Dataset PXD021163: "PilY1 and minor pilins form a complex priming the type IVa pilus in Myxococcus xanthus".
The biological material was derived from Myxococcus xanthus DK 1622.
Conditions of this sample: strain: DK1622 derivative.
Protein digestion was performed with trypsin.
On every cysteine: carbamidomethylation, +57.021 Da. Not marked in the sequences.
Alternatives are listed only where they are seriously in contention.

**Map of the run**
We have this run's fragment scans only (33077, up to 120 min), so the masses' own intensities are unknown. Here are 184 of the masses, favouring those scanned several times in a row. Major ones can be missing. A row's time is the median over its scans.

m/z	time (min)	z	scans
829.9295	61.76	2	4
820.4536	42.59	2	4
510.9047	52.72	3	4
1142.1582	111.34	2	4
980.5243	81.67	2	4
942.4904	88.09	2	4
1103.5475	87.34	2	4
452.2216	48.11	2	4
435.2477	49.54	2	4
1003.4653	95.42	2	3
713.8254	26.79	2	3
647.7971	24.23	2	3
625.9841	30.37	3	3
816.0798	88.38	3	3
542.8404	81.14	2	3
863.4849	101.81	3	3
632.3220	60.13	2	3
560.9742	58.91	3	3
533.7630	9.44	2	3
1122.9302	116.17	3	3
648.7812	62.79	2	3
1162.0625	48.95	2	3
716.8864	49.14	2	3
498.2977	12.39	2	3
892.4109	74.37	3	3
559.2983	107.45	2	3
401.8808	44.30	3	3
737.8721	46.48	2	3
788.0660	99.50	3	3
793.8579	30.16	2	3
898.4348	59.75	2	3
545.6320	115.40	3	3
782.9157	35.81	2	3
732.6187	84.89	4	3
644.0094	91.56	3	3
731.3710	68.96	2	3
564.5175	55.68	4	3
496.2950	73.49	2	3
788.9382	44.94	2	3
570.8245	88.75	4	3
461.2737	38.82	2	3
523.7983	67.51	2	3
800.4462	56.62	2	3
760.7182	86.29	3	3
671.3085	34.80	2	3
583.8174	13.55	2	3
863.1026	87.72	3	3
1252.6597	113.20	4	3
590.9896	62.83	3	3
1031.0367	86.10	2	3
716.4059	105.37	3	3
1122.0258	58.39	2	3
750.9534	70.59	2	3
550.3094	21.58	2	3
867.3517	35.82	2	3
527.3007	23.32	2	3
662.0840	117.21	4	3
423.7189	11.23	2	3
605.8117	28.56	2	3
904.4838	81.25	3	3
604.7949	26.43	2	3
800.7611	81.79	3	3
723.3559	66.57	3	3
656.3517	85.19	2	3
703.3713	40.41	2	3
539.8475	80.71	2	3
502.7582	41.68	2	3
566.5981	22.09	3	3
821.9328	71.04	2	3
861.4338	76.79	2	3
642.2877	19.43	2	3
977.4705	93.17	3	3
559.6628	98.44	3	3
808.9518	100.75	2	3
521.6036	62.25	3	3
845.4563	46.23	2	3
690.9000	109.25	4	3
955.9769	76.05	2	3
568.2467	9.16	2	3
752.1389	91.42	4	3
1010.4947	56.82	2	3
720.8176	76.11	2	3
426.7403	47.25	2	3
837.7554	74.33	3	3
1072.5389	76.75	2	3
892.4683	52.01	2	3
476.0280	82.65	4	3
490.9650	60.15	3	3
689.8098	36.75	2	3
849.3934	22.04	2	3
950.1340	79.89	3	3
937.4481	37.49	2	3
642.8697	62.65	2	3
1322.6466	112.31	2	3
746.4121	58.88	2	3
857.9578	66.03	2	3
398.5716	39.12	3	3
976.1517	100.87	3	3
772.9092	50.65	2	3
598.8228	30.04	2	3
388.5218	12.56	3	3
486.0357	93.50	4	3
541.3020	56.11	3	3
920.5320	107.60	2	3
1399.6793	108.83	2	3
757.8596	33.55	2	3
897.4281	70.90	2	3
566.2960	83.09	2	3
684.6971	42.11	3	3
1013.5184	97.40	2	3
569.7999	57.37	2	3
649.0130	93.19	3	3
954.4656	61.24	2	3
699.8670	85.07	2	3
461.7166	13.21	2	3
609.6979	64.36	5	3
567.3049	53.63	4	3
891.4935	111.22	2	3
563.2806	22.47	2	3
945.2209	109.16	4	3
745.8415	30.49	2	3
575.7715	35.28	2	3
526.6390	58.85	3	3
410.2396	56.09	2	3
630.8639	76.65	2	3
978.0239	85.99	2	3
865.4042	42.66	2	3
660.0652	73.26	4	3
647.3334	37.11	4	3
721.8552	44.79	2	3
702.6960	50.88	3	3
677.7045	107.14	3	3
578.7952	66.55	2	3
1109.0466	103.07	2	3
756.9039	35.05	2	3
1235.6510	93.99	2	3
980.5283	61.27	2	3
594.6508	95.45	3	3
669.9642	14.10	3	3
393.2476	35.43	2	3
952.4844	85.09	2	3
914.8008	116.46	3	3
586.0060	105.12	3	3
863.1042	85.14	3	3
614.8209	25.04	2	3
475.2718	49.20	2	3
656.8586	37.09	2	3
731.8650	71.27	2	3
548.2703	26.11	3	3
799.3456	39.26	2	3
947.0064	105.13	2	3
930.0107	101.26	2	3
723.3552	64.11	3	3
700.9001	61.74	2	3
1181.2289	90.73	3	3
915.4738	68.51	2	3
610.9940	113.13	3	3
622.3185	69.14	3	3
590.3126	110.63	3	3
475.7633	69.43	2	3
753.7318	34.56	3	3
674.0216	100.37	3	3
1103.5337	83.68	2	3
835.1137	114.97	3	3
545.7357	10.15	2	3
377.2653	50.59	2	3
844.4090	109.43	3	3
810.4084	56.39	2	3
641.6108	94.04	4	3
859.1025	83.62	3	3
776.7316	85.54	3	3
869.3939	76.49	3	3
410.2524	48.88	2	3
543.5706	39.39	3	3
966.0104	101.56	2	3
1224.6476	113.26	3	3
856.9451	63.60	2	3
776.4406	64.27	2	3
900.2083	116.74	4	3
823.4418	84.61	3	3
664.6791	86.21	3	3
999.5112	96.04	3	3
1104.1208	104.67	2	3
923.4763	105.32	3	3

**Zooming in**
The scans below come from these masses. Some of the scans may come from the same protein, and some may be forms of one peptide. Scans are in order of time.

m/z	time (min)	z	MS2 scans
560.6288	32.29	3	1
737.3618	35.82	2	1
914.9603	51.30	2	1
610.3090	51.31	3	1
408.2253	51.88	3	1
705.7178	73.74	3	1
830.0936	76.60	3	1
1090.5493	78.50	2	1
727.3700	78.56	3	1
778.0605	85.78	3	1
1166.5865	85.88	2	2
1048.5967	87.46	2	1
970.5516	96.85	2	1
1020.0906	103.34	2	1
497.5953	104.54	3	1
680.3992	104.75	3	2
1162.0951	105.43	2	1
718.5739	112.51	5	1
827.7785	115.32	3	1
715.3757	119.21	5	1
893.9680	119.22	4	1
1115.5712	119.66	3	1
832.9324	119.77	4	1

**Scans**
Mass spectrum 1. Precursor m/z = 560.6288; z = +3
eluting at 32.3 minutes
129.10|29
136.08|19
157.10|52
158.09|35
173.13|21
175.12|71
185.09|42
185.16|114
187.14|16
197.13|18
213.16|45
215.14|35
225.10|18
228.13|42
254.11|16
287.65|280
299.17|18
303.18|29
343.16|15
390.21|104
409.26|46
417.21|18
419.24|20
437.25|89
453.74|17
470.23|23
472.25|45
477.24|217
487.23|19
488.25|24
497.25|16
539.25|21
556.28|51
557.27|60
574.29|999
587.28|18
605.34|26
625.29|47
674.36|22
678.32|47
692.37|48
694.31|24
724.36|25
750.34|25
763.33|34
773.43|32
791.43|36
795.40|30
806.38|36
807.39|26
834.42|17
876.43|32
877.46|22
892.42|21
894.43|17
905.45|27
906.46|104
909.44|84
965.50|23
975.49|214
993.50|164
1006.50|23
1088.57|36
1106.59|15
What each peak is: {"y1 +R": 175.12, "y3 +AG": 303.18, "y4 +S": 390.21, "y5 +S": 477.24, "y6 +P": 574.29, "y6(2+)": 287.65, "b2 +VL": 213.16, "b4 +SH": 437.25, "b6 +PA": 605.34, "b7 +S": 692.37, "b8 +V": 791.43, "b9 +D": 906.46, "b9(2+)": 453.74, "b10 +S": 993.50, "b10(2+)": 497.25, "b11 +I": 1106.59, "y1-NH3": 158.09, "y6-H2O": 556.28, "y6-NH3": 557.27, "b4-H2O": 419.24, "b7-H2O": 674.36, "b8-H2O": 773.43, "b10-H2O": 975.49, "b10-H2O(2+)": 488.25, "b11-H2O": 1088.57, "a2": 185.16, "a4": 409.26, "a10": 965.50, "int PS-CO": 157.10, "int PS": 185.09, "int SH": 225.10, "int PSSA": 343.16, "int PASVD": 470.23}
Candidates:
1. VLSHPASVDSIPSSAGR - 0.99
Another precursor seems to contribute: IVNAVSAYER, charge 2, m/z 561.30; its peaks: y5 625.29, y6 724.36, y7 795.40, y8 909.44

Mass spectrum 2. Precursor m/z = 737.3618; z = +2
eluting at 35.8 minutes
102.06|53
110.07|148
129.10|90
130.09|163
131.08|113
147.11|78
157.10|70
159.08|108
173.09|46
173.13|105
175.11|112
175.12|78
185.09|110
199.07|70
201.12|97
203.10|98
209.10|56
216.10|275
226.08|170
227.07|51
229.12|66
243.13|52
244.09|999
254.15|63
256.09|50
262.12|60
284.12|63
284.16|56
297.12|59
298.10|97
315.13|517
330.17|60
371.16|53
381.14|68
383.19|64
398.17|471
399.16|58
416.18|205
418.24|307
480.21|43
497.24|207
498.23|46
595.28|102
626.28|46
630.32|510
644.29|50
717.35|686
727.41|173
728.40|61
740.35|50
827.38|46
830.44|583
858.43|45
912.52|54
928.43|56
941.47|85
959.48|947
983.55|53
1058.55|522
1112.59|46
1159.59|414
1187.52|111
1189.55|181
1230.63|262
What each peak is: {"y1 +R": 175.12, "y4 +AAT": 418.24, "y6 +PD": 630.32, "y7 +S": 717.35, "y8 +L": 830.44, "y9 +E": 959.48, "y10 +V": 1058.55, "y11 +T": 1159.59, "y12 +A": 1230.63, "b2 +NE": 244.09, "b3 +A": 315.13, "b4 +T": 416.18, "b6 +VE": 644.29, "b2-H2O": 226.08, "b2-NH3": 227.07, "b3-H2O": 297.12, "b3-NH3": 298.10, "b4-H2O": 398.17, "b5-H2O": 497.24, "b6-H2O": 626.28, "b7-NH3": 740.35, "b8-NH3": 827.38, "a2": 216.10, "int SP-CO": 157.10, "int AT": 173.09, "int TV-CO": 173.13, "int SP": 185.09, "int TV": 201.12, "int VE": 229.12, "int EL": 243.13, "int PDA": 284.12, "int TVE": 330.17, "int SPDA": 371.16, "immonium E": 102.06}
Candidates:
1. NEATVELSPDAATR - 0.99

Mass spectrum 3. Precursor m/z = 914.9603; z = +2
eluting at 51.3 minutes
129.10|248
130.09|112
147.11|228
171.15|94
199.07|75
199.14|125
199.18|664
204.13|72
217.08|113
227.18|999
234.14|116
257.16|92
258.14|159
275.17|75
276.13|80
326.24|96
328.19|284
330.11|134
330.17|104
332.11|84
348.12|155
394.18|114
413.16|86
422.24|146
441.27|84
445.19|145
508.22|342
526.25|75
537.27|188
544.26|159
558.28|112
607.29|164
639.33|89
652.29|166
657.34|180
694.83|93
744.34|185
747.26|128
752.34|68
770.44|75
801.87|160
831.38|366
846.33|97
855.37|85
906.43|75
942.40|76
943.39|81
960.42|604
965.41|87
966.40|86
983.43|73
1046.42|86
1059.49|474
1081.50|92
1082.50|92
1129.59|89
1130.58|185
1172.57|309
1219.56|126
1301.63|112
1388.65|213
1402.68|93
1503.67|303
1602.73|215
What each peak is: {"y1 +K": 147.11, "y2 +S": 234.14, "y3 +C": 394.18, "y4 +N": 508.22, "y5 +V": 607.29, "y6 +H": 744.34, "y7 +S": 831.38, "y8 +E": 960.42, "y9 +V": 1059.49, "y10 +L": 1172.57, "y11 +E": 1301.63, "y12 +S": 1388.65, "y12(2+)": 694.83, "y13 +D": 1503.67, "y13(2+)": 752.34, "y14 +V": 1602.73, "y14(2+)": 801.87, "b2 +IL": 227.18, "b3 +V": 326.24, "b4 +D": 441.27, "b6 +SE": 657.34, "b7 +L": 770.44, "y1-H2O": 129.10, "y1-NH3": 130.09, "y8-H2O": 942.40, "y8-NH3": 943.39, "b6-H2O": 639.33, "a2": 199.18, "int SE-H2O": 199.07, "int SE": 217.08, "int LVD": 328.19, "int SEL": 330.17, "int DSE": 332.11, "int DSEL": 445.19}
Candidates:
1. ILVDSELVESHVNCSK - 0.99

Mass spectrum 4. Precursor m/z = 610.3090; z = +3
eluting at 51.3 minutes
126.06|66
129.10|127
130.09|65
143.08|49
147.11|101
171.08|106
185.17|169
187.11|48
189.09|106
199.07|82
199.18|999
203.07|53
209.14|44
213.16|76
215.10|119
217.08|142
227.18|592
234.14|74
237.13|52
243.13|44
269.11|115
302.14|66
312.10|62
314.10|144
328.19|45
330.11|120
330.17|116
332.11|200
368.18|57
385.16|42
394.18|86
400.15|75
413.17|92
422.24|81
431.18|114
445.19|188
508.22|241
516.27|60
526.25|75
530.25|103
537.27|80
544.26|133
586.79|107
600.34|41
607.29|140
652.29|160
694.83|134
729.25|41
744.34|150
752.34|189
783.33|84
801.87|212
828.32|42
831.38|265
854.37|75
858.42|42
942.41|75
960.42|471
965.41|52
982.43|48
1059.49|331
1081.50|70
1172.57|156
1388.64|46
Same neutral mass as scan 3, in a different charge state and at about the same time. The peaks in common include scan 3's y7, y8, y9, y10, y12, y12(2+), y13(2+) and y14(2+).
What each peak is: {"y1 +K": 147.11, "y2 +S": 234.14, "y3 +C": 394.18, "y4 +N": 508.22, "y5 +V": 607.29, "y6 +H": 744.34, "y7 +S": 831.38, "y8 +E": 960.42, "y9 +V": 1059.49, "y9(2+)": 530.25, "y10 +L": 1172.57, "y10(2+)": 586.79, "y12 +SE": 1388.64, "y12(2+)": 694.83, "y13(2+) +D": 752.34, "y14(2+) +V": 801.87, "y15(2+) +L": 858.42, "b2 +IL": 227.18, "y1-H2O": 129.10, "y1-NH3": 130.09, "y8-H2O": 942.41, "a2": 199.18, "int LV-CO": 185.17, "int VD-CO": 187.11, "int SE-CO": 189.09, "int SE-H2O": 199.07, "int DS": 203.07, "int HV-CO": 209.14, "int LV": 213.16, "int VD": 215.10, "int SE": 217.08, "int HV": 237.13, "int EL": 243.13, "int DSE-H2O": 314.10, "int LVD": 328.19, "int SEL": 330.17, "int DSE": 332.11, "int VDSE": 431.18, "int DSEL": 445.19}
Candidates:
1. ILVDSELVESHVNCSK - 0.99

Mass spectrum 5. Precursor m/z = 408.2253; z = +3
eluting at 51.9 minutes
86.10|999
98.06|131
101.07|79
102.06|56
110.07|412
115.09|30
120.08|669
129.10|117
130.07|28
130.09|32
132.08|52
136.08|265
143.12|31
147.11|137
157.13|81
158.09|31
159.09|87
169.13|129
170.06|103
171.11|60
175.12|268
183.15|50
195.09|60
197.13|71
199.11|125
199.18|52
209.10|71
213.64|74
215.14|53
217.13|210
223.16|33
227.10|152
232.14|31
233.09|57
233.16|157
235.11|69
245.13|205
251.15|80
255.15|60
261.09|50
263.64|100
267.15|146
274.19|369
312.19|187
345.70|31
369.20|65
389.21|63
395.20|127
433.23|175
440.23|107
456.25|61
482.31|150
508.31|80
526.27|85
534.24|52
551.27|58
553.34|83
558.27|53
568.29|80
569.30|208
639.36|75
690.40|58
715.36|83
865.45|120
What each peak is: {"y1 +R": 175.12, "y2 +V": 274.19, "y3 +D": 389.21, "y4 +H": 526.27, "y4(2+)": 263.64, "y5 +I": 639.36, "y7 +PE": 865.45, "y7(2+)": 433.23, "b2 +PF": 245.13, "y1-NH3": 158.09, "a2": 217.13, "int IH-CO": 223.16, "int IH": 251.15, "immonium L/I": 86.10, "immonium E": 102.06, "immonium H": 110.07, "immonium F": 120.08}
Candidates:
1. PFIPEIHDVR - 0.99

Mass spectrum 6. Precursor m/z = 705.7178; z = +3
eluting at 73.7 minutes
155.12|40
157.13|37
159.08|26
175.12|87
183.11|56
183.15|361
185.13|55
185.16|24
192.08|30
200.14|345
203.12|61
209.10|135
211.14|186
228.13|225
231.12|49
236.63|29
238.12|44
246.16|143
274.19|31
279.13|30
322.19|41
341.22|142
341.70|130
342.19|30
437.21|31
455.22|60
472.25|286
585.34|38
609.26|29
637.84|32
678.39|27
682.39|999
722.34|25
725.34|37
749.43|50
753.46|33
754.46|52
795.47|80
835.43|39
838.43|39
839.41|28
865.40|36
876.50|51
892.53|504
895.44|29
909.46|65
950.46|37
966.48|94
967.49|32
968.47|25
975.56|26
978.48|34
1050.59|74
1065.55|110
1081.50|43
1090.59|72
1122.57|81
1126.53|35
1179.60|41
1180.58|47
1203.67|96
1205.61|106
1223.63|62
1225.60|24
What each peak is: {"y1 +R": 175.12, "y2 +A": 246.16, "y4 +PE": 472.25, "y4(2+)": 236.63, "y5 +L": 585.34, "y6 +P": 682.39, "y6(2+)": 341.70, "y7 +L": 795.47, "y8 +P": 892.53, "y10 +GT": 1050.59, "b2 +NL": 228.13, "b3 +I": 341.22, "b6 +LSH": 678.39, "b7 +A": 749.43, "b8 +C": 909.46, "b9 +G": 966.48, "b10 +V": 1065.55, "b11 +G": 1122.57, "b12 +T": 1223.63, "y4-NH3": 455.22, "y9-H2O": 975.56, "b12-H2O": 1205.61, "a2": 200.14, "int GT": 159.08, "int PL-CO": 183.15, "int HA": 209.10, "int PL": 211.14}
Candidates:
1. NLILSHACGVGTPLPLPEAR - 0.99

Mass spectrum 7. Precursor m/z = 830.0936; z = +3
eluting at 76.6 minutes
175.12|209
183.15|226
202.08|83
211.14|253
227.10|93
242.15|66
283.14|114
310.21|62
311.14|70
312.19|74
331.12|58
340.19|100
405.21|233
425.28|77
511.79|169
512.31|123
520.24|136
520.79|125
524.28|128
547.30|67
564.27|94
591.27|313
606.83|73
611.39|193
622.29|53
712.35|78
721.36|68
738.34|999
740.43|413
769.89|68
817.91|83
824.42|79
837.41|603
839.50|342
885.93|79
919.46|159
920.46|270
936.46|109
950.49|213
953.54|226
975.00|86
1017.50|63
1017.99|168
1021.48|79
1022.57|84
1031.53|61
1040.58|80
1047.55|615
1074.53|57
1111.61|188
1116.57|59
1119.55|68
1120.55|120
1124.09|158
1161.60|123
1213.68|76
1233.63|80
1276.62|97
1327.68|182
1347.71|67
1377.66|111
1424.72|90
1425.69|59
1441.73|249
What each peak is: {"y1 +R": 175.12, "y3 +TE": 405.21, "y4 +D": 520.24, "y5 +A": 591.27, "y6 +F": 738.34, "y7 +V": 837.41, "y8 +L": 950.49, "y9 +P": 1047.55, "y9(2+)": 524.28, "y10 +N": 1161.60, "y11 +D": 1276.62, "y12 +T": 1377.66, "b4": 512.31, "b5 +V": 611.39, "b6 +E": 740.43, "b7 +V": 839.50, "b8 +N": 953.54, "b9 +S": 1040.58, "b9(2+)": 520.79, "b10 +A": 1111.61, "b11(2+) +T": 606.83, "b12 +D": 1327.68, "b13 +N": 1441.73, "b13(2+)": 721.36, "b14(2+) +P": 769.89, "b9-H2O": 1022.57, "b9-H2O(2+)": 511.79, "b10-H2O(2+)": 547.30, "b13-NH3": 1424.72, "b15-NH3(2+)": 817.91, "prec-NH3(3+)": 824.42, "int PL-CO": 183.15, "int NS": 202.08, "int PL": 211.14, "int PLV": 310.21, "int TDN": 331.12}
Candidates:
1. RILEVEVNSATDNPLVFADTER - 0.99

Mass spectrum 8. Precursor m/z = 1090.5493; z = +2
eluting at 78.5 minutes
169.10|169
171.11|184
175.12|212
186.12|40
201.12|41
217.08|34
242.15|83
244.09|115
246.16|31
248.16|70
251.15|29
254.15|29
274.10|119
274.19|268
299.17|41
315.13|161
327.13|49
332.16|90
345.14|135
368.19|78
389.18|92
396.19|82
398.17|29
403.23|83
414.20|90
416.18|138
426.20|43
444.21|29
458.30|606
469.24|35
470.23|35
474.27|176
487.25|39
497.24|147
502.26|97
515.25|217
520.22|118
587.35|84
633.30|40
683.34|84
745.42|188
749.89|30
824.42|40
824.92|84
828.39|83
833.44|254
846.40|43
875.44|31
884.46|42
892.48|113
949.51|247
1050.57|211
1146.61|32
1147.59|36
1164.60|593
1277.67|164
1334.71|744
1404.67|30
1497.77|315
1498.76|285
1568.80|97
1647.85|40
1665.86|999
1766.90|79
What each peak is: {"y1 +R": 175.12, "y2 +V": 274.19, "y3 +E": 403.23, "y4 +A": 474.27, "y5 +L": 587.35, "y7 +GT": 745.42, "y8 +F": 892.48, "y9 +G": 949.51, "y10 +T": 1050.57, "y11 +N": 1164.60, "y12 +I": 1277.67, "y13 +G": 1334.71, "y14 +Y": 1497.77, "y15 +A": 1568.80, "y16 +P": 1665.86, "y16(2+)": 833.44, "y17 +T": 1766.90, "b2 +VA": 171.11, "b3 +A": 242.15, "b4 +G": 299.17, "b5 +D": 414.20, "b6 +T": 515.25, "b8 +PA": 683.34, "b9 +Y": 846.40, "y11-H2O": 1146.61, "y11-NH3": 1147.59, "y16-H2O": 1647.85, "y16-H2O(2+)": 824.42, "y16-NH3(2+)": 824.92, "y17-NH3(2+)": 875.44, "b5-H2O": 396.19, "b6-H2O": 497.24, "b9-H2O": 828.39, "a6": 487.25, "int PA": 169.10, "int DT": 217.08, "int AGD": 244.09, "int GDT": 274.10, "int AAGD": 315.13, "int PAY": 332.16, "int AGDT": 345.14, "int PAYG": 389.18, "int PAYGI": 502.26}
Candidates:
1. VAAGDTPAYGINTGFGTLAEVR - 0.99

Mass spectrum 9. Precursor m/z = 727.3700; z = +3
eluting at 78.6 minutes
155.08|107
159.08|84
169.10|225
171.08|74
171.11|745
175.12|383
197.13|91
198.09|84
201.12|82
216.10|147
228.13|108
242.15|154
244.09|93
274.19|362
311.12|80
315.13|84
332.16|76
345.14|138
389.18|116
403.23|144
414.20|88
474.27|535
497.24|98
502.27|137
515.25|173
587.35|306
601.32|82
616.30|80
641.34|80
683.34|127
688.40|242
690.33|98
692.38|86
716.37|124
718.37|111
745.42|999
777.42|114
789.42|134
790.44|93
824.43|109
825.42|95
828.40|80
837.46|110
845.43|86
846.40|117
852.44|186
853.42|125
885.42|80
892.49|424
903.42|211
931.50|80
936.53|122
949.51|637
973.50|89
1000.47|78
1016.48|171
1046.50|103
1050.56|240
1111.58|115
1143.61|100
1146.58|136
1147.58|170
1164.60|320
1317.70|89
Same neutral mass as scan 8, at another charge and at about the same time. Shared peaks include scan 8's y3, y4, y5, y7, y8, y9, y10 and y11.
What each peak is: {"y1 +R": 175.12, "y2 +V": 274.19, "y3 +E": 403.23, "y4 +A": 474.27, "y5 +L": 587.35, "y6 +T": 688.40, "y7 +G": 745.42, "y8 +F": 892.49, "y9 +G": 949.51, "y10 +T": 1050.56, "y11 +N": 1164.60, "b2 +VA": 171.11, "b3 +A": 242.15, "b5 +GD": 414.20, "b6 +T": 515.25, "b8 +PA": 683.34, "b9 +Y": 846.40, "b10 +G": 903.42, "y9-H2O": 931.50, "y11-H2O": 1146.58, "y11-NH3": 1147.58, "y16-H2O(2+)": 824.43, "b6-H2O": 497.24, "int TG": 159.08, "int PA": 169.10, "int NT-H2O": 198.09, "int NT": 216.10, "int IN": 228.13, "int AGD": 244.09, "int AAGD": 315.13, "int PAY": 332.16, "int AGDT": 345.14, "int PAYG": 389.18, "int PAYGI": 502.27, "int PAYGIN": 616.30}
Candidates:
1. VAAGDTPAYGINTGFGTLAEVR - 0.99

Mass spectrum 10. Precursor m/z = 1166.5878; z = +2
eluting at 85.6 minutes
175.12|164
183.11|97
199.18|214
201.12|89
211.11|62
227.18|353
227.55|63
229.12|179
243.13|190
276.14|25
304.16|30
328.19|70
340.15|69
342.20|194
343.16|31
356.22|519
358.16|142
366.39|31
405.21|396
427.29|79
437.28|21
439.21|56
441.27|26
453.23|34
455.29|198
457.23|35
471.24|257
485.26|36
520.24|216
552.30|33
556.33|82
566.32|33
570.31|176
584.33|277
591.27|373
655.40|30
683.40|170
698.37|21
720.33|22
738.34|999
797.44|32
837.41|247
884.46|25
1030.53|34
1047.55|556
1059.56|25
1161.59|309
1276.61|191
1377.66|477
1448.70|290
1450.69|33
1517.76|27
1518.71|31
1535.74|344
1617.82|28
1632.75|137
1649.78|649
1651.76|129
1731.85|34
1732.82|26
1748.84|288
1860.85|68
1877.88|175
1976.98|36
Against scan 7, this peptide measures about 156.10 Da lighter. Recurring here: scan 7's y4, y5, y6, y7, y9, y10, y11 and y12. Moved by the same mass: that scan's b4 to 356.22 (b3 here), b5 to 455.29 (b4 here), b6 to 584.33 (b5 here), b7 to 683.40 (b6 here), b8 to 797.44 (b7 here).
What each peak is: {"y1 +R": 175.12, "y2 +E": 304.16, "y3 +T": 405.21, "y4 +D": 520.24, "y5 +A": 591.27, "y6 +F": 738.34, "y7 +V": 837.41, "y9 +PL": 1047.55, "y10 +N": 1161.59, "y11 +D": 1276.61, "y12 +T": 1377.66, "y13 +A": 1448.70, "y14 +S": 1535.74, "y15 +N": 1649.78, "y16 +V": 1748.84, "y17 +E": 1877.88, "b2 +IL": 227.18, "b3 +E": 356.22, "b4 +V": 455.29, "b5 +E": 584.33, "b6 +V": 683.40, "b7 +N": 797.44, "y6-H2O": 720.33, "y14-NH3": 1518.71, "y15-NH3": 1632.75, "y17-NH3": 1860.85, "b4-H2O": 437.28, "b5-H2O": 566.32, "a2": 199.18, "a4": 427.29, "a5": 556.33, "a6": 655.40, "int EV-CO": 201.12, "int EV-H2O": 211.11, "int EV": 229.12, "int LE": 243.13, "int VEV": 328.19, "int EVE-H2O": 340.15, "int LEV": 342.20, "int EVN": 343.16, "int EVE": 358.16, "int EVEV": 457.23, "int LEVE": 471.24}
Candidates:
1. ILEVEVNSATDNPLVFADTER - 0.99

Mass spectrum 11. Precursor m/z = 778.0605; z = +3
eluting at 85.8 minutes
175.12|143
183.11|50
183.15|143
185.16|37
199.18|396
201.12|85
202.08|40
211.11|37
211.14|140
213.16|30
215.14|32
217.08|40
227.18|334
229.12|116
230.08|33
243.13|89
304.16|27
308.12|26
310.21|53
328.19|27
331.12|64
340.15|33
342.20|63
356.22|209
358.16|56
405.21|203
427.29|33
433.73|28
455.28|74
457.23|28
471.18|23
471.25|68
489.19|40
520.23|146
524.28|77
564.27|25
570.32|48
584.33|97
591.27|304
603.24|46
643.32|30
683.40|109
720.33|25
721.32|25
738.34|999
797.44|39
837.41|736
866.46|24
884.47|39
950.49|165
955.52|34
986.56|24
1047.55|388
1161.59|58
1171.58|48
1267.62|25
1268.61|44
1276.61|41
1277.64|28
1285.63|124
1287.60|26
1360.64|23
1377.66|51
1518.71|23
The same neutral mass as scan 10, at another charge and at about the same time. Shared peaks include that scan's y4, y5, y6, y7, y9, y10, y11 and y12.
What each peak is: {"y1 +R": 175.12, "y2 +E": 304.16, "y3 +T": 405.21, "y4 +D": 520.23, "y5 +A": 591.27, "y6 +F": 738.34, "y7 +V": 837.41, "y8 +L": 950.49, "y9 +P": 1047.55, "y9(2+)": 524.28, "y10 +N": 1161.59, "y11 +D": 1276.61, "y12 +T": 1377.66, "b2 +IL": 227.18, "b3 +E": 356.22, "b4 +V": 455.28, "b5 +E": 584.33, "b6 +V": 683.40, "b7 +N": 797.44, "b8 +S": 884.47, "b9 +A": 955.52, "b11 +TD": 1171.58, "b12 +N": 1285.63, "y6-H2O": 720.33, "y6-NH3": 721.32, "y12-NH3": 1360.64, "y14-NH3": 1518.71, "b8-H2O": 866.46, "b12-H2O": 1267.62, "b12-NH3": 1268.61, "a2": 199.18, "a4": 427.29, "int PL-CO": 183.15, "int LV-CO": 185.16, "int EV-CO": 201.12, "int NS": 202.08, "int EV-H2O": 211.11, "int PL": 211.14, "int LV": 213.16, "int LE-CO": 215.14, "int TD": 217.08, "int EV": 229.12, "int DN": 230.08, "int LE": 243.13, "int PLV": 310.21, "int VEV": 328.19, "int TDN": 331.12, "int EVE-H2O": 340.15, "int LEV": 342.20, "int EVE": 358.16, "int EVEV": 457.23, "int LEVE": 471.25}
Candidates:
1. ILEVEVNSATDNPLVFADTER - 0.99

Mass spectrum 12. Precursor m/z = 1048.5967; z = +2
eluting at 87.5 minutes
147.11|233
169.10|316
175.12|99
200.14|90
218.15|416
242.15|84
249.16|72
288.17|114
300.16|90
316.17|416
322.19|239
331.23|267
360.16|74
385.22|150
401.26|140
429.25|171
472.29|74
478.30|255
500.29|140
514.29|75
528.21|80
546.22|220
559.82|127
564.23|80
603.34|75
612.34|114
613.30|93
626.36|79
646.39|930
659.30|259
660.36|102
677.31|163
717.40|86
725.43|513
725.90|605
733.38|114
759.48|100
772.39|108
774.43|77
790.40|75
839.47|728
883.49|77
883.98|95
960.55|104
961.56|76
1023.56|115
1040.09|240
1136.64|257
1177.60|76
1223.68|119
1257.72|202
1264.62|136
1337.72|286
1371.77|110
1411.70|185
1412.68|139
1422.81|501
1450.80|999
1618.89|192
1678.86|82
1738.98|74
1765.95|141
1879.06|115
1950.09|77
What each peak is: {"y1 +K": 147.11, "y2 +A": 218.15, "y3 +L": 331.23, "y4 +F": 478.30, "y6 +PA": 646.39, "y7 +L": 759.48, "y9 +SN": 960.55, "y12 +PSL": 1257.72, "y13 +N": 1371.77, "b3 +RVE": 385.22, "b5 +QL": 626.36, "b6 +V": 725.43, "b7 +N": 839.47, "b9 +PS": 1023.56, "b10 +L": 1136.64, "b11 +S": 1223.68, "b11(2+)": 612.34, "b12 +N": 1337.72, "b13 +L": 1450.80, "b13(2+)": 725.90, "b14(2+) +P": 774.43, "b15 +A": 1618.89, "b16 +F": 1765.95, "b16(2+)": 883.49, "b17 +L": 1879.06, "b18 +A": 1950.09, "y2-H2O": 200.14, "b10-H2O(2+)": 559.82, "b11-H2O(2+)": 603.34, "b12-H2O(2+)": 660.36, "b13-NH3(2+)": 717.40, "a13": 1422.81, "prec-NH3(2+)": 1040.09, "int PA": 169.10, "int QL": 242.15, "int PAF": 316.17, "int LPAF": 429.25, "int PAFLA": 500.29, "b16(2+) M+1": 883.98}
Candidates:
1. RVEQLVNPSLSNLPAFLAK - 0.99

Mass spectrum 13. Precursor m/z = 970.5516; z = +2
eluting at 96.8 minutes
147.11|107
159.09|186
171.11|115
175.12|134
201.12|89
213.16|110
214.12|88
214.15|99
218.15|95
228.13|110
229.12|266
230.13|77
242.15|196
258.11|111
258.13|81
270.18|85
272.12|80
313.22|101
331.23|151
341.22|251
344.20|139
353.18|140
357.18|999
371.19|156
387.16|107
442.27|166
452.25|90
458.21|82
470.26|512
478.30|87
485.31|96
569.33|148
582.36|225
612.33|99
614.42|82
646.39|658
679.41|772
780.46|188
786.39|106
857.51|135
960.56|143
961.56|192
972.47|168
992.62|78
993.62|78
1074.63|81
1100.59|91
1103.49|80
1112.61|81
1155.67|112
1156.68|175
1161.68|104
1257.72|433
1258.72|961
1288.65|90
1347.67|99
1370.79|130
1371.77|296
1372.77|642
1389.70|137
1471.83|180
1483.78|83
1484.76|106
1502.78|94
Against scan 12, this peptide measures about 156.09 Da lighter. Recurring here: that scan's y1, y2, y3, y4, y6, y9, y12 and y13. Shifted by that mass: scan 12's b5 to 470.26 (b4 here), b6 to 569.33 (b5 here).
What each peak is: {"y1 +K": 147.11, "y2 +A": 218.15, "y3 +L": 331.23, "y4 +F": 478.30, "y6 +PA": 646.39, "y9 +SNL": 960.56, "y12 +PSL": 1257.72, "y13 +N": 1371.77, "b2 +VE": 229.12, "b3 +Q": 357.18, "b4 +L": 470.26, "b5 +V": 569.33, "y3-H2O": 313.22, "b4-H2O": 452.25, "a2": 201.12, "a4": 442.27, "int QLV": 341.22, "int EQL-H2O": 353.18, "int EQL": 371.19, "int PSLSNL": 612.33}
Candidates:
1. VEQLVNPSLSNLPAFLAK - 0.90
Another precursor seems to contribute: WAEALDVYLVTPPPQLK, charge 2, m/z 970.54; its peaks: b2 258.13, b3 387.16, b4 458.21, y4 485.31, y5 582.36, y6 679.41, y7 780.46, y9 992.62, y10 1155.67

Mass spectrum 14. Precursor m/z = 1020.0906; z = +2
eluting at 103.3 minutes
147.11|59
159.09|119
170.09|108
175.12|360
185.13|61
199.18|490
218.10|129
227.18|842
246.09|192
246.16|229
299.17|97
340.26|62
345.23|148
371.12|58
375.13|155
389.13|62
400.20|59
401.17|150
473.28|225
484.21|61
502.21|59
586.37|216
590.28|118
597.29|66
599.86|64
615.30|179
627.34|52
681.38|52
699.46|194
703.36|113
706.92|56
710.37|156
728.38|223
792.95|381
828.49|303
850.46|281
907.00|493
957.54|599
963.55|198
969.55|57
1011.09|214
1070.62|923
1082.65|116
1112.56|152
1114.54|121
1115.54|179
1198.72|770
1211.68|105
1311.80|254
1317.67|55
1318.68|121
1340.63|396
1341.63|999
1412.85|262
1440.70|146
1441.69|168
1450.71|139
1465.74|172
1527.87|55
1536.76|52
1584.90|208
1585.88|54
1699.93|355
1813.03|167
What each peak is: {"y1 +R": 175.12, "y2 +A": 246.16, "y3 +V": 345.23, "y4 +Q": 473.28, "y5 +L": 586.37, "y6 +I": 699.46, "y7 +E": 828.49, "y8 +E": 957.54, "y9 +L": 1070.62, "y10 +K": 1198.72, "y10(2+)": 599.86, "y11 +L": 1311.80, "y12 +T": 1412.85, "y12(2+)": 706.92, "y13 +D": 1527.87, "y14 +G": 1584.90, "y14(2+)": 792.95, "y15 +D": 1699.93, "y15(2+)": 850.46, "y16 +I": 1813.03, "y16(2+)": 907.00, "y17(2+) +L": 963.55, "b2 +IL": 227.18, "b3 +I": 340.26, "b6 +DGD": 627.34, "b7 +T": 728.38, "b9 +LK": 969.55, "b10 +L": 1082.65, "b11 +E": 1211.68, "b7-H2O": 710.37, "a2": 199.18, "prec-H2O(2+)": 1011.09, "int QVA": 299.17, "int DGDT": 389.13, "int IDGD": 401.17}
Candidates:
1. ILIDGDTLKLEEILQVAR - 0.99

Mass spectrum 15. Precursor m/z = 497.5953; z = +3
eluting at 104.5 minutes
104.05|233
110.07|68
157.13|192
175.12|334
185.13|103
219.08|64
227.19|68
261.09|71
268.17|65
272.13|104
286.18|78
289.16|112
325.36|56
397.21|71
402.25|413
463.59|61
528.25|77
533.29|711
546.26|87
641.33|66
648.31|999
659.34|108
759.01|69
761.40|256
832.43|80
What each peak is: {"y1 +R": 175.12, "y2 +N": 289.16, "y3 +L": 402.25, "y4 +M": 533.29, "y5 +D": 648.31, "y6 +L": 761.40, "y7 +A": 832.43, "b2 +ME": 261.09, "b5 +TLA": 546.26, "b6 +L": 659.34, "y2-NH3": 272.13, "b5-H2O": 528.25, "b6-H2O": 641.33, "int LA-CO": 157.13, "int LA": 185.13, "int TLA-H2O": 268.17, "int TLA": 286.18, "immonium M": 104.05}
Candidates:
1. METLALALDMLNR - 0.99

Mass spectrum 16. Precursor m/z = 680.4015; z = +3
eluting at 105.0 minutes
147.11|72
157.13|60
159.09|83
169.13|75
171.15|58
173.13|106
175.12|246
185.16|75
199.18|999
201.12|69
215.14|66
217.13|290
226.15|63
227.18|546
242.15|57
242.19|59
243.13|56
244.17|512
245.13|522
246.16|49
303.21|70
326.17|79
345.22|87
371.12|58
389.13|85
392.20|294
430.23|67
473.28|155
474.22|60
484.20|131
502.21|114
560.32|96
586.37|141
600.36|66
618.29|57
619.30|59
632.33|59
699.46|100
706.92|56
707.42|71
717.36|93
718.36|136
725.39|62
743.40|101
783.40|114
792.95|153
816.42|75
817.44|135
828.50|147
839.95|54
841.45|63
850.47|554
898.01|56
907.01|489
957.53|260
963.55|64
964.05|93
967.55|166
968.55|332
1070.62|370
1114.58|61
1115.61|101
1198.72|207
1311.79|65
Same neutral mass as scan 14, at another charge, but 2 min later. Shared peaks include that scan's y9, y10, y11, y12(2+), y14(2+), y15(2+), y16(2+) and y17(2+).
What each peak is: {"y1 +R": 175.12, "y2 +A": 246.16, "y3 +V": 345.22, "y4 +Q": 473.28, "y5 +L": 586.37, "y6 +I": 699.46, "y7 +E": 828.50, "y8 +E": 957.53, "y9 +L": 1070.62, "y10 +K": 1198.72, "y11 +L": 1311.79, "y12(2+) +T": 706.92, "y14(2+) +GD": 792.95, "y15(2+) +D": 850.47, "y16(2+) +I": 907.01, "y17(2+) +L": 963.55, "b2 +IL": 227.18, "y16-H2O(2+)": 898.01, "a2": 199.18, "int TL": 215.14, "int LQ": 242.15, "int LK": 242.19, "int LE": 243.13, "int DGDT": 389.13, "y12(2+) M+1": 707.42, "y17(2+) M+1": 964.05}
Candidates:
1. ILIDGDTLKLEEILQVAR - 0.90

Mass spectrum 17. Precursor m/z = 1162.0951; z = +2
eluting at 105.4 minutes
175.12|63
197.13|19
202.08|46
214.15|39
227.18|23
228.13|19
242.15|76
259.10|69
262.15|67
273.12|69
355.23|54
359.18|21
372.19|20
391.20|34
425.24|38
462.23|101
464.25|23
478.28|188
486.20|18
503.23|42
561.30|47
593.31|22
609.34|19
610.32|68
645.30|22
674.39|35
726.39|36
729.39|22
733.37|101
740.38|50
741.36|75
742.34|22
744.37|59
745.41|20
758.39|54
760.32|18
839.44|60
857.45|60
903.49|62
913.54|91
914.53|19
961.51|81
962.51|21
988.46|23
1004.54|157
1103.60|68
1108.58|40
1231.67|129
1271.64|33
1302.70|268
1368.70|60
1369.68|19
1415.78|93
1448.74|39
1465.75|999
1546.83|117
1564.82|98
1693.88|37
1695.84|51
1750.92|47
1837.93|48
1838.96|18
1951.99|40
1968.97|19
What each peak is: {"y1 +R": 175.12, "y2 +S": 262.15, "y3 +E": 391.20, "y4 +A": 462.23, "y5 +V": 561.30, "y6 +L": 674.39, "y7 +A": 745.41, "y9 +SA": 903.49, "y10 +T": 1004.54, "y11 +V": 1103.60, "y12 +Q": 1231.67, "y13 +A": 1302.70, "y14 +I": 1415.78, "y15 +M": 1546.83, "y17 +GF": 1750.92, "y19 +NS": 1951.99, "b2 +NS": 202.08, "b3 +G": 259.10, "b4 +L": 372.19, "b8-NH3": 760.32, "int AALV": 355.23}
Candidates:
1. NSGLNSGFMIAQVTSAALVAESR - 0.99

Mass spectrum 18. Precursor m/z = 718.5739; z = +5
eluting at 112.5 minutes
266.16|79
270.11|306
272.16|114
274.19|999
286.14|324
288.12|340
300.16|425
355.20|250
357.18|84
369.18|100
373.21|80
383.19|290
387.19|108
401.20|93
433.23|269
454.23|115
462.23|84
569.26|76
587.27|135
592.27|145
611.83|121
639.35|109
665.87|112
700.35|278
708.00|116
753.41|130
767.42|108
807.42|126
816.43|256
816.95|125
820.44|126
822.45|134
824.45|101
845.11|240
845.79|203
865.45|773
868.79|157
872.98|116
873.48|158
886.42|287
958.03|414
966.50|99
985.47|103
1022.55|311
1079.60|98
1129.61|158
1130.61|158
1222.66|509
Relative to scan 5, this peptide measures about 2366.18 Da heavier. Shared peaks include that scan's y2, y5, y7 and y7(2+).
What each peak is: {"y2 +VR": 274.19, "y5 +IHD": 639.35, "y7 +PE": 865.45, "y7(2+)": 433.23, "y10 +PFI": 1222.66, "y10(2+)": 611.83, "y14(2+)": 816.43, "y15(2+) +L": 872.98, "y17(2+) +GL": 958.03, "y18(2+) +E": 1022.55, "y20(2+) +TL": 1129.61, "y20(3+)": 753.41, "y23(3+) +GAM[+15.9949]": 845.11, "y24(3+) +A": 868.79, "b3 +AES": 288.12, "b4 +L": 401.20, "b6 +AD": 587.27, "b7 +I": 700.35, "b9 +AD": 886.42, "b10 +V": 985.47, "y14-H2O(2+)": 807.42, "b3-H2O": 270.11, "b4-H2O": 383.19, "b5-H2O": 454.23, "b6-H2O": 569.26, "a4": 373.21, "int SLA": 272.16, "int ADV": 286.14, "int LAD": 300.16, "int ADVA": 357.18, "int SLAD": 387.19, "int PEIHD": 592.27, "y15(2+) M+1": 873.48}
Candidates:
1. AESLADIADVAGAM[+15.9949]TLEGLLGSHKPFIPEIHDVR - 0.90

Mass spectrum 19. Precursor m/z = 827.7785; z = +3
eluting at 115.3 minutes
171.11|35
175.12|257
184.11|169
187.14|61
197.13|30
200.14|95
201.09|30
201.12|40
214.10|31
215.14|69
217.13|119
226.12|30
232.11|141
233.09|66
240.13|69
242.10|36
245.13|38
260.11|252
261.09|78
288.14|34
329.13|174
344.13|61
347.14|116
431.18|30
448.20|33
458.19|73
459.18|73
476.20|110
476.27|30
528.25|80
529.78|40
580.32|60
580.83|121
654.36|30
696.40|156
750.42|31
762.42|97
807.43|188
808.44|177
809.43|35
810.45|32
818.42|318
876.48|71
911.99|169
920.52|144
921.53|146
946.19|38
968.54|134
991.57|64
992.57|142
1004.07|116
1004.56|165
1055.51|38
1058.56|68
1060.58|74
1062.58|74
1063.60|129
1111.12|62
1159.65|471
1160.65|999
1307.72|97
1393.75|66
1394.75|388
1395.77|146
What each peak is: {"y1 +R": 175.12, "y6": 696.40, "y13(2+)": 762.42, "y15(2+) +LD": 876.48, "y16(2+) +A": 911.99, "y17(2+) +L": 968.54, "y20(2+) +TLA": 1111.12, "b2 +ME": 261.09, "y9-H2O": 991.57, "b3-H2O": 344.13, "a2": 233.09}
Candidates:
1. METLALALDMLNRDVVPVVPER - 0.90
Another precursor seems to contribute: QMSFPAALGSLFLDR, charge 2, m/z 826.93; its peaks: b2 260.11, b3 347.14, y7 807.43, y8 920.52, y11 1159.65, y13 1393.75

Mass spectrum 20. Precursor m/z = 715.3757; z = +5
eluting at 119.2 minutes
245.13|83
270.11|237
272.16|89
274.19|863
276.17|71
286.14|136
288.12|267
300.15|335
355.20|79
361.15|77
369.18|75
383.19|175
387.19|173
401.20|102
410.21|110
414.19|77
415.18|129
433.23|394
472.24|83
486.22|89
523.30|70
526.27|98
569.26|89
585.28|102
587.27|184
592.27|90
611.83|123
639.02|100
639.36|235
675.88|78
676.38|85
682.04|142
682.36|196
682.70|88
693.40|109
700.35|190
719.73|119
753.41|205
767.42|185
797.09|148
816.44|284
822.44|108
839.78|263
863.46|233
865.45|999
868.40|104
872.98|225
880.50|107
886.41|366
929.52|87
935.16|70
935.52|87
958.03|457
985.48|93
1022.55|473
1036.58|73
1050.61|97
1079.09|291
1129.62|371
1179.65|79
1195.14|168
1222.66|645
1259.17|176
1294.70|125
Relative to scan 18, the neutral mass is about 15.99 Da lighter. Recurring here: scan 18's y10, y10(2+), y14(2+), y15(2+), y17(2+), y18(2+), y20(2+) and y20(3+). Shifted by that mass, divided by the ion's charge: that scan's y23(3+) to 839.78, y24(3+) to 863.46.
What each peak is: {"y2 +VR": 274.19, "y4 +HD": 526.27, "y5 +I": 639.36, "y7 +PE": 865.45, "y7(2+)": 433.23, "y10 +PFI": 1222.66, "y10(2+)": 611.83, "y11(2+) +K": 675.88, "y14(2+) +GSH": 816.44, "y15(2+) +L": 872.98, "y16(2+) +L": 929.52, "y17(2+) +G": 958.03, "y17(3+)": 639.02, "y18(2+) +E": 1022.55, "y18(3+)": 682.04, "y19(2+) +L": 1079.09, "y19(3+)": 719.73, "y20(2+) +T": 1129.62, "y20(3+)": 753.41, "y21(2+) +M": 1195.14, "y21(3+)": 797.09, "y23(2+) +GA": 1259.17, "y23(3+)": 839.78, "y24(2+) +A": 1294.70, "y24(3+)": 863.46, "b3 +AES": 288.12, "b4 +L": 401.20, "b5 +A": 472.24, "b6 +D": 587.27, "b7 +I": 700.35, "b9 +AD": 886.41, "b10 +V": 985.48, "b3-H2O": 270.11, "b4-H2O": 383.19, "b6-H2O": 569.26, "b9-H2O": 868.40, "int PF": 245.13, "int SLA": 272.16, "int ADV": 286.14, "int LAD": 300.15, "int GAMT": 361.15, "int SLAD": 387.19, "int GSHK": 410.21, "int DIAD": 415.18, "int PEIHD": 592.27, "y11(2+) M+1": 676.38}
Candidates:
1. AESLADIADVAGAMTLEGLLGSHKPFIPEIHDVR - 0.99

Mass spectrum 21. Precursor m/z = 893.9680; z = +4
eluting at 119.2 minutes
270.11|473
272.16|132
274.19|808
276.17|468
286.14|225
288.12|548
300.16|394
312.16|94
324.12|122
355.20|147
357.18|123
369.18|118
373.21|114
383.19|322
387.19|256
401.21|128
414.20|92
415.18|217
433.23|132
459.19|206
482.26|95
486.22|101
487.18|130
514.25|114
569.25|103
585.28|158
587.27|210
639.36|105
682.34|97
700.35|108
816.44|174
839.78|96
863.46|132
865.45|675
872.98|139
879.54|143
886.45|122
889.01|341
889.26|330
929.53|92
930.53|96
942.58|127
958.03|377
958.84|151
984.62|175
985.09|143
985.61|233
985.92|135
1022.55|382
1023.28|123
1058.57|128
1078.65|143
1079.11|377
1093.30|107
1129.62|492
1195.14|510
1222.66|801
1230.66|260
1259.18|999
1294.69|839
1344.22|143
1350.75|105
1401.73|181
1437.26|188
Same neutral mass as scan 20, in a different charge state and at about the same time. The peaks in common include that scan's y18(2+), y19(2+), y20(2+), y21(2+), y23(2+), y23(3+), y24(2+) and y24(3+).
What each peak is: {"y2 +VR": 274.19, "y5 +IHD": 639.36, "y7 +PE": 865.45, "y7(2+)": 433.23, "y10 +PFI": 1222.66, "y11 +K": 1350.75, "y14(2+) +GSH": 816.44, "y15(2+) +L": 872.98, "y17(2+) +GL": 958.03, "y18(2+) +E": 1022.55, "y19(2+) +L": 1079.11, "y20(2+) +T": 1129.62, "y21(2+) +M": 1195.14, "y22(2+) +A": 1230.66, "y23(2+) +G": 1259.18, "y23(3+)": 839.78, "y24(2+) +A": 1294.69, "y24(3+)": 863.46, "y25(2+) +V": 1344.22, "y26(2+) +D": 1401.73, "y27(2+) +A": 1437.26, "b3 +AES": 288.12, "b4 +L": 401.21, "b6 +AD": 587.27, "b7 +I": 700.35, "b3-H2O": 270.11, "b4-H2O": 383.19, "b6-H2O": 569.25, "b7-H2O": 682.34, "a4": 373.21, "int SLA": 272.16, "int ADV": 286.14, "int LAD": 300.16, "int ADVA": 357.18, "int SLAD": 387.19, "int DIAD": 415.18}
Candidates:
1. AESLADIADVAGAMTLEGLLGSHKPFIPEIHDVR - 0.99

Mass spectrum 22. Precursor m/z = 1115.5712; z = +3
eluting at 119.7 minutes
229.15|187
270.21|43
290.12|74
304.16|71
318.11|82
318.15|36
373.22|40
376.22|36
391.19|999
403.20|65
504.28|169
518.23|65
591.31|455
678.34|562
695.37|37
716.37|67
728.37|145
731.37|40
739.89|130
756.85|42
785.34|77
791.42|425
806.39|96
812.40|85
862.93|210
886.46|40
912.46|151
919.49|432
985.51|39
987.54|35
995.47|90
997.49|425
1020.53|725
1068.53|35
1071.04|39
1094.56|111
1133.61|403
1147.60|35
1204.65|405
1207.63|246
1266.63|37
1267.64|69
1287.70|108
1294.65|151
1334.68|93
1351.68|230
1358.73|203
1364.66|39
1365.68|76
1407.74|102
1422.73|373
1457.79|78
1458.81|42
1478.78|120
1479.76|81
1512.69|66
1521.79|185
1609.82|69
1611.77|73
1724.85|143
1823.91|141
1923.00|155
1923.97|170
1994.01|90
What each peak is: {"y2 +ER": 304.16, "y3 +S": 391.19, "y4 +I": 504.28, "y5 +S": 591.31, "y6 +S": 678.34, "y7 +L": 791.42, "y8 +Q": 919.49, "y9 +T": 1020.53, "y10 +L": 1133.61, "y11 +A": 1204.65, "y12 +M[+15.9949]": 1351.68, "y13 +A": 1422.73, "y14 +V": 1521.79, "b8": 812.40, "b10 +GQ": 997.49, "b12 +PI": 1207.63, "b13 +S": 1294.65, "b14 +L": 1407.74, "b15 +A": 1478.78, "b15(2+)": 739.89, "b16 +M": 1609.82, "b17 +D": 1724.85, "b17(2+)": 862.93, "b18 +V": 1823.91, "b18(2+)": 912.46, "b19 +V": 1923.00, "b20 +A": 1994.01, "b21(2+) +M[+15.9949]": 1071.04, "y12-CH4SO": 1287.70, "y13-CH4SO": 1358.73, "y14-CH4SO": 1457.79, "b14-H2O(2+)": 695.37, "b15-NH3(2+)": 731.37, "int AM[+15.9949]A": 290.12, "int AMD": 318.11, "int VAM[+15.9949]": 318.15, "int SLAM": 403.20}
Candidates:
1. IVSGGNFHGQPISLAMDVVAM[+15.9949]ALTQLSSISER - 0.99

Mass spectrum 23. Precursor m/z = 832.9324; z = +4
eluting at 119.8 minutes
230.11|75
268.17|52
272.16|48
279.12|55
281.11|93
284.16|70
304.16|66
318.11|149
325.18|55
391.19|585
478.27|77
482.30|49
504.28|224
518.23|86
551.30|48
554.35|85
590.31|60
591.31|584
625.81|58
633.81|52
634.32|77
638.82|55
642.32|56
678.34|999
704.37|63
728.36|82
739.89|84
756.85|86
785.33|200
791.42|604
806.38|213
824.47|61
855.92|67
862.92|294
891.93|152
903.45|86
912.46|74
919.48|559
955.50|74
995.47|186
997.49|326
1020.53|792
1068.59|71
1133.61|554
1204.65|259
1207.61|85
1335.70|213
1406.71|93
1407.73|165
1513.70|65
Compared with scan 22, this peptide measures about 15.99 Da lighter. Shared peaks include scan 22's y4, y5, y6, y7, y8, y9, y10 and y11. Shifted by that mass: scan 22's y12 to 1335.70, y13 to 1406.71.
What each peak is: {"y2 +ER": 304.16, "y3 +S": 391.19, "y4 +I": 504.28, "y5 +S": 591.31, "y6 +S": 678.34, "y7 +L": 791.42, "y8 +Q": 919.48, "y9 +T": 1020.53, "y10 +L": 1133.61, "y11 +A": 1204.65, "y12 +M": 1335.70, "y13 +A": 1406.71, "b10": 997.49, "b12 +PI": 1207.61, "b14 +SL": 1407.73, "b14(2+)": 704.37, "b15(2+) +A": 739.89, "b17(2+) +MD": 862.92, "b18(2+) +V": 912.46, "b13-H2O(2+)": 638.82, "b18-H2O(2+)": 903.45, "int TQ": 230.11, "int SLA": 272.16, "int AMD": 318.11, "int PISLA": 482.30}
Candidates:
1. IVSGGNFHGQPISLAMDVVAMALTQLSSISER - 0.99

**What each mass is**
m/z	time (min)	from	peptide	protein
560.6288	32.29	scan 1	VLSHPASVDSIPSSAGR	hutH
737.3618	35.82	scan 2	NEATVELSPDAATR	hutH
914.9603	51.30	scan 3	ILVDSELVESHVNCSK	hutH
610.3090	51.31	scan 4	ILVDSELVESHVNCSK	hutH
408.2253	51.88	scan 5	PFIPEIHDVR	hutH
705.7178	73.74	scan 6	NLILSHACGVGTPLPLPEAR	hutH
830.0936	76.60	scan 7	RILEVEVNSATDNPLVFADTER	hutH
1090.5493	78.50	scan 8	VAAGDTPAYGINTGFGTLAEVR	hutH
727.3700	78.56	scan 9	VAAGDTPAYGINTGFGTLAEVR	hutH
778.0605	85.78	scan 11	ILEVEVNSATDNPLVFADTER	hutH
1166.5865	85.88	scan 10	ILEVEVNSATDNPLVFADTER	hutH
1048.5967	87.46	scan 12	RVEQLVNPSLSNLPAFLAK	hutH
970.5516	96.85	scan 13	VEQLVNPSLSNLPAFLAK	hutH
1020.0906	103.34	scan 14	ILIDGDTLKLEEILQVAR	hutH
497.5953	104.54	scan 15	METLALALDMLNR	hutH
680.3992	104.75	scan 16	ILIDGDTLKLEEILQVAR	hutH
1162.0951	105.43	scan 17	NSGLNSGFMIAQVTSAALVAESR	hutH
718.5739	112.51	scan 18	AESLADIADVAGAM[+15.9949]TLEGLLGSHKPFIPEIHDVR	hutH
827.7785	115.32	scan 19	METLALALDMLNRDVVPVVPER	hutH
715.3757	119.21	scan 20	AESLADIADVAGAMTLEGLLGSHKPFIPEIHDVR	hutH
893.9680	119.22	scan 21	AESLADIADVAGAMTLEGLLGSHKPFIPEIHDVR	hutH
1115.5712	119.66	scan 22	IVSGGNFHGQPISLAMDVVAM[+15.9949]ALTQLSSISER	hutH
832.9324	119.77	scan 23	IVSGGNFHGQPISLAMDVVAMALTQLSSISER	hutH

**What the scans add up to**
- Scans 1, 2, 3, 4, 5, 6, 7, 8, 9, 10, 11, 12, 13, 14, 15, 16, 17, 18, 19, 20, 21, 22 and 23: 16 peptides of Histidine ammonia-lyase (hutH, Q1D6R1). These scans cover residues 6-37, 48-69, 81-100, 119-140, 214-247, 262-277 and 303-415 of its 508 residues.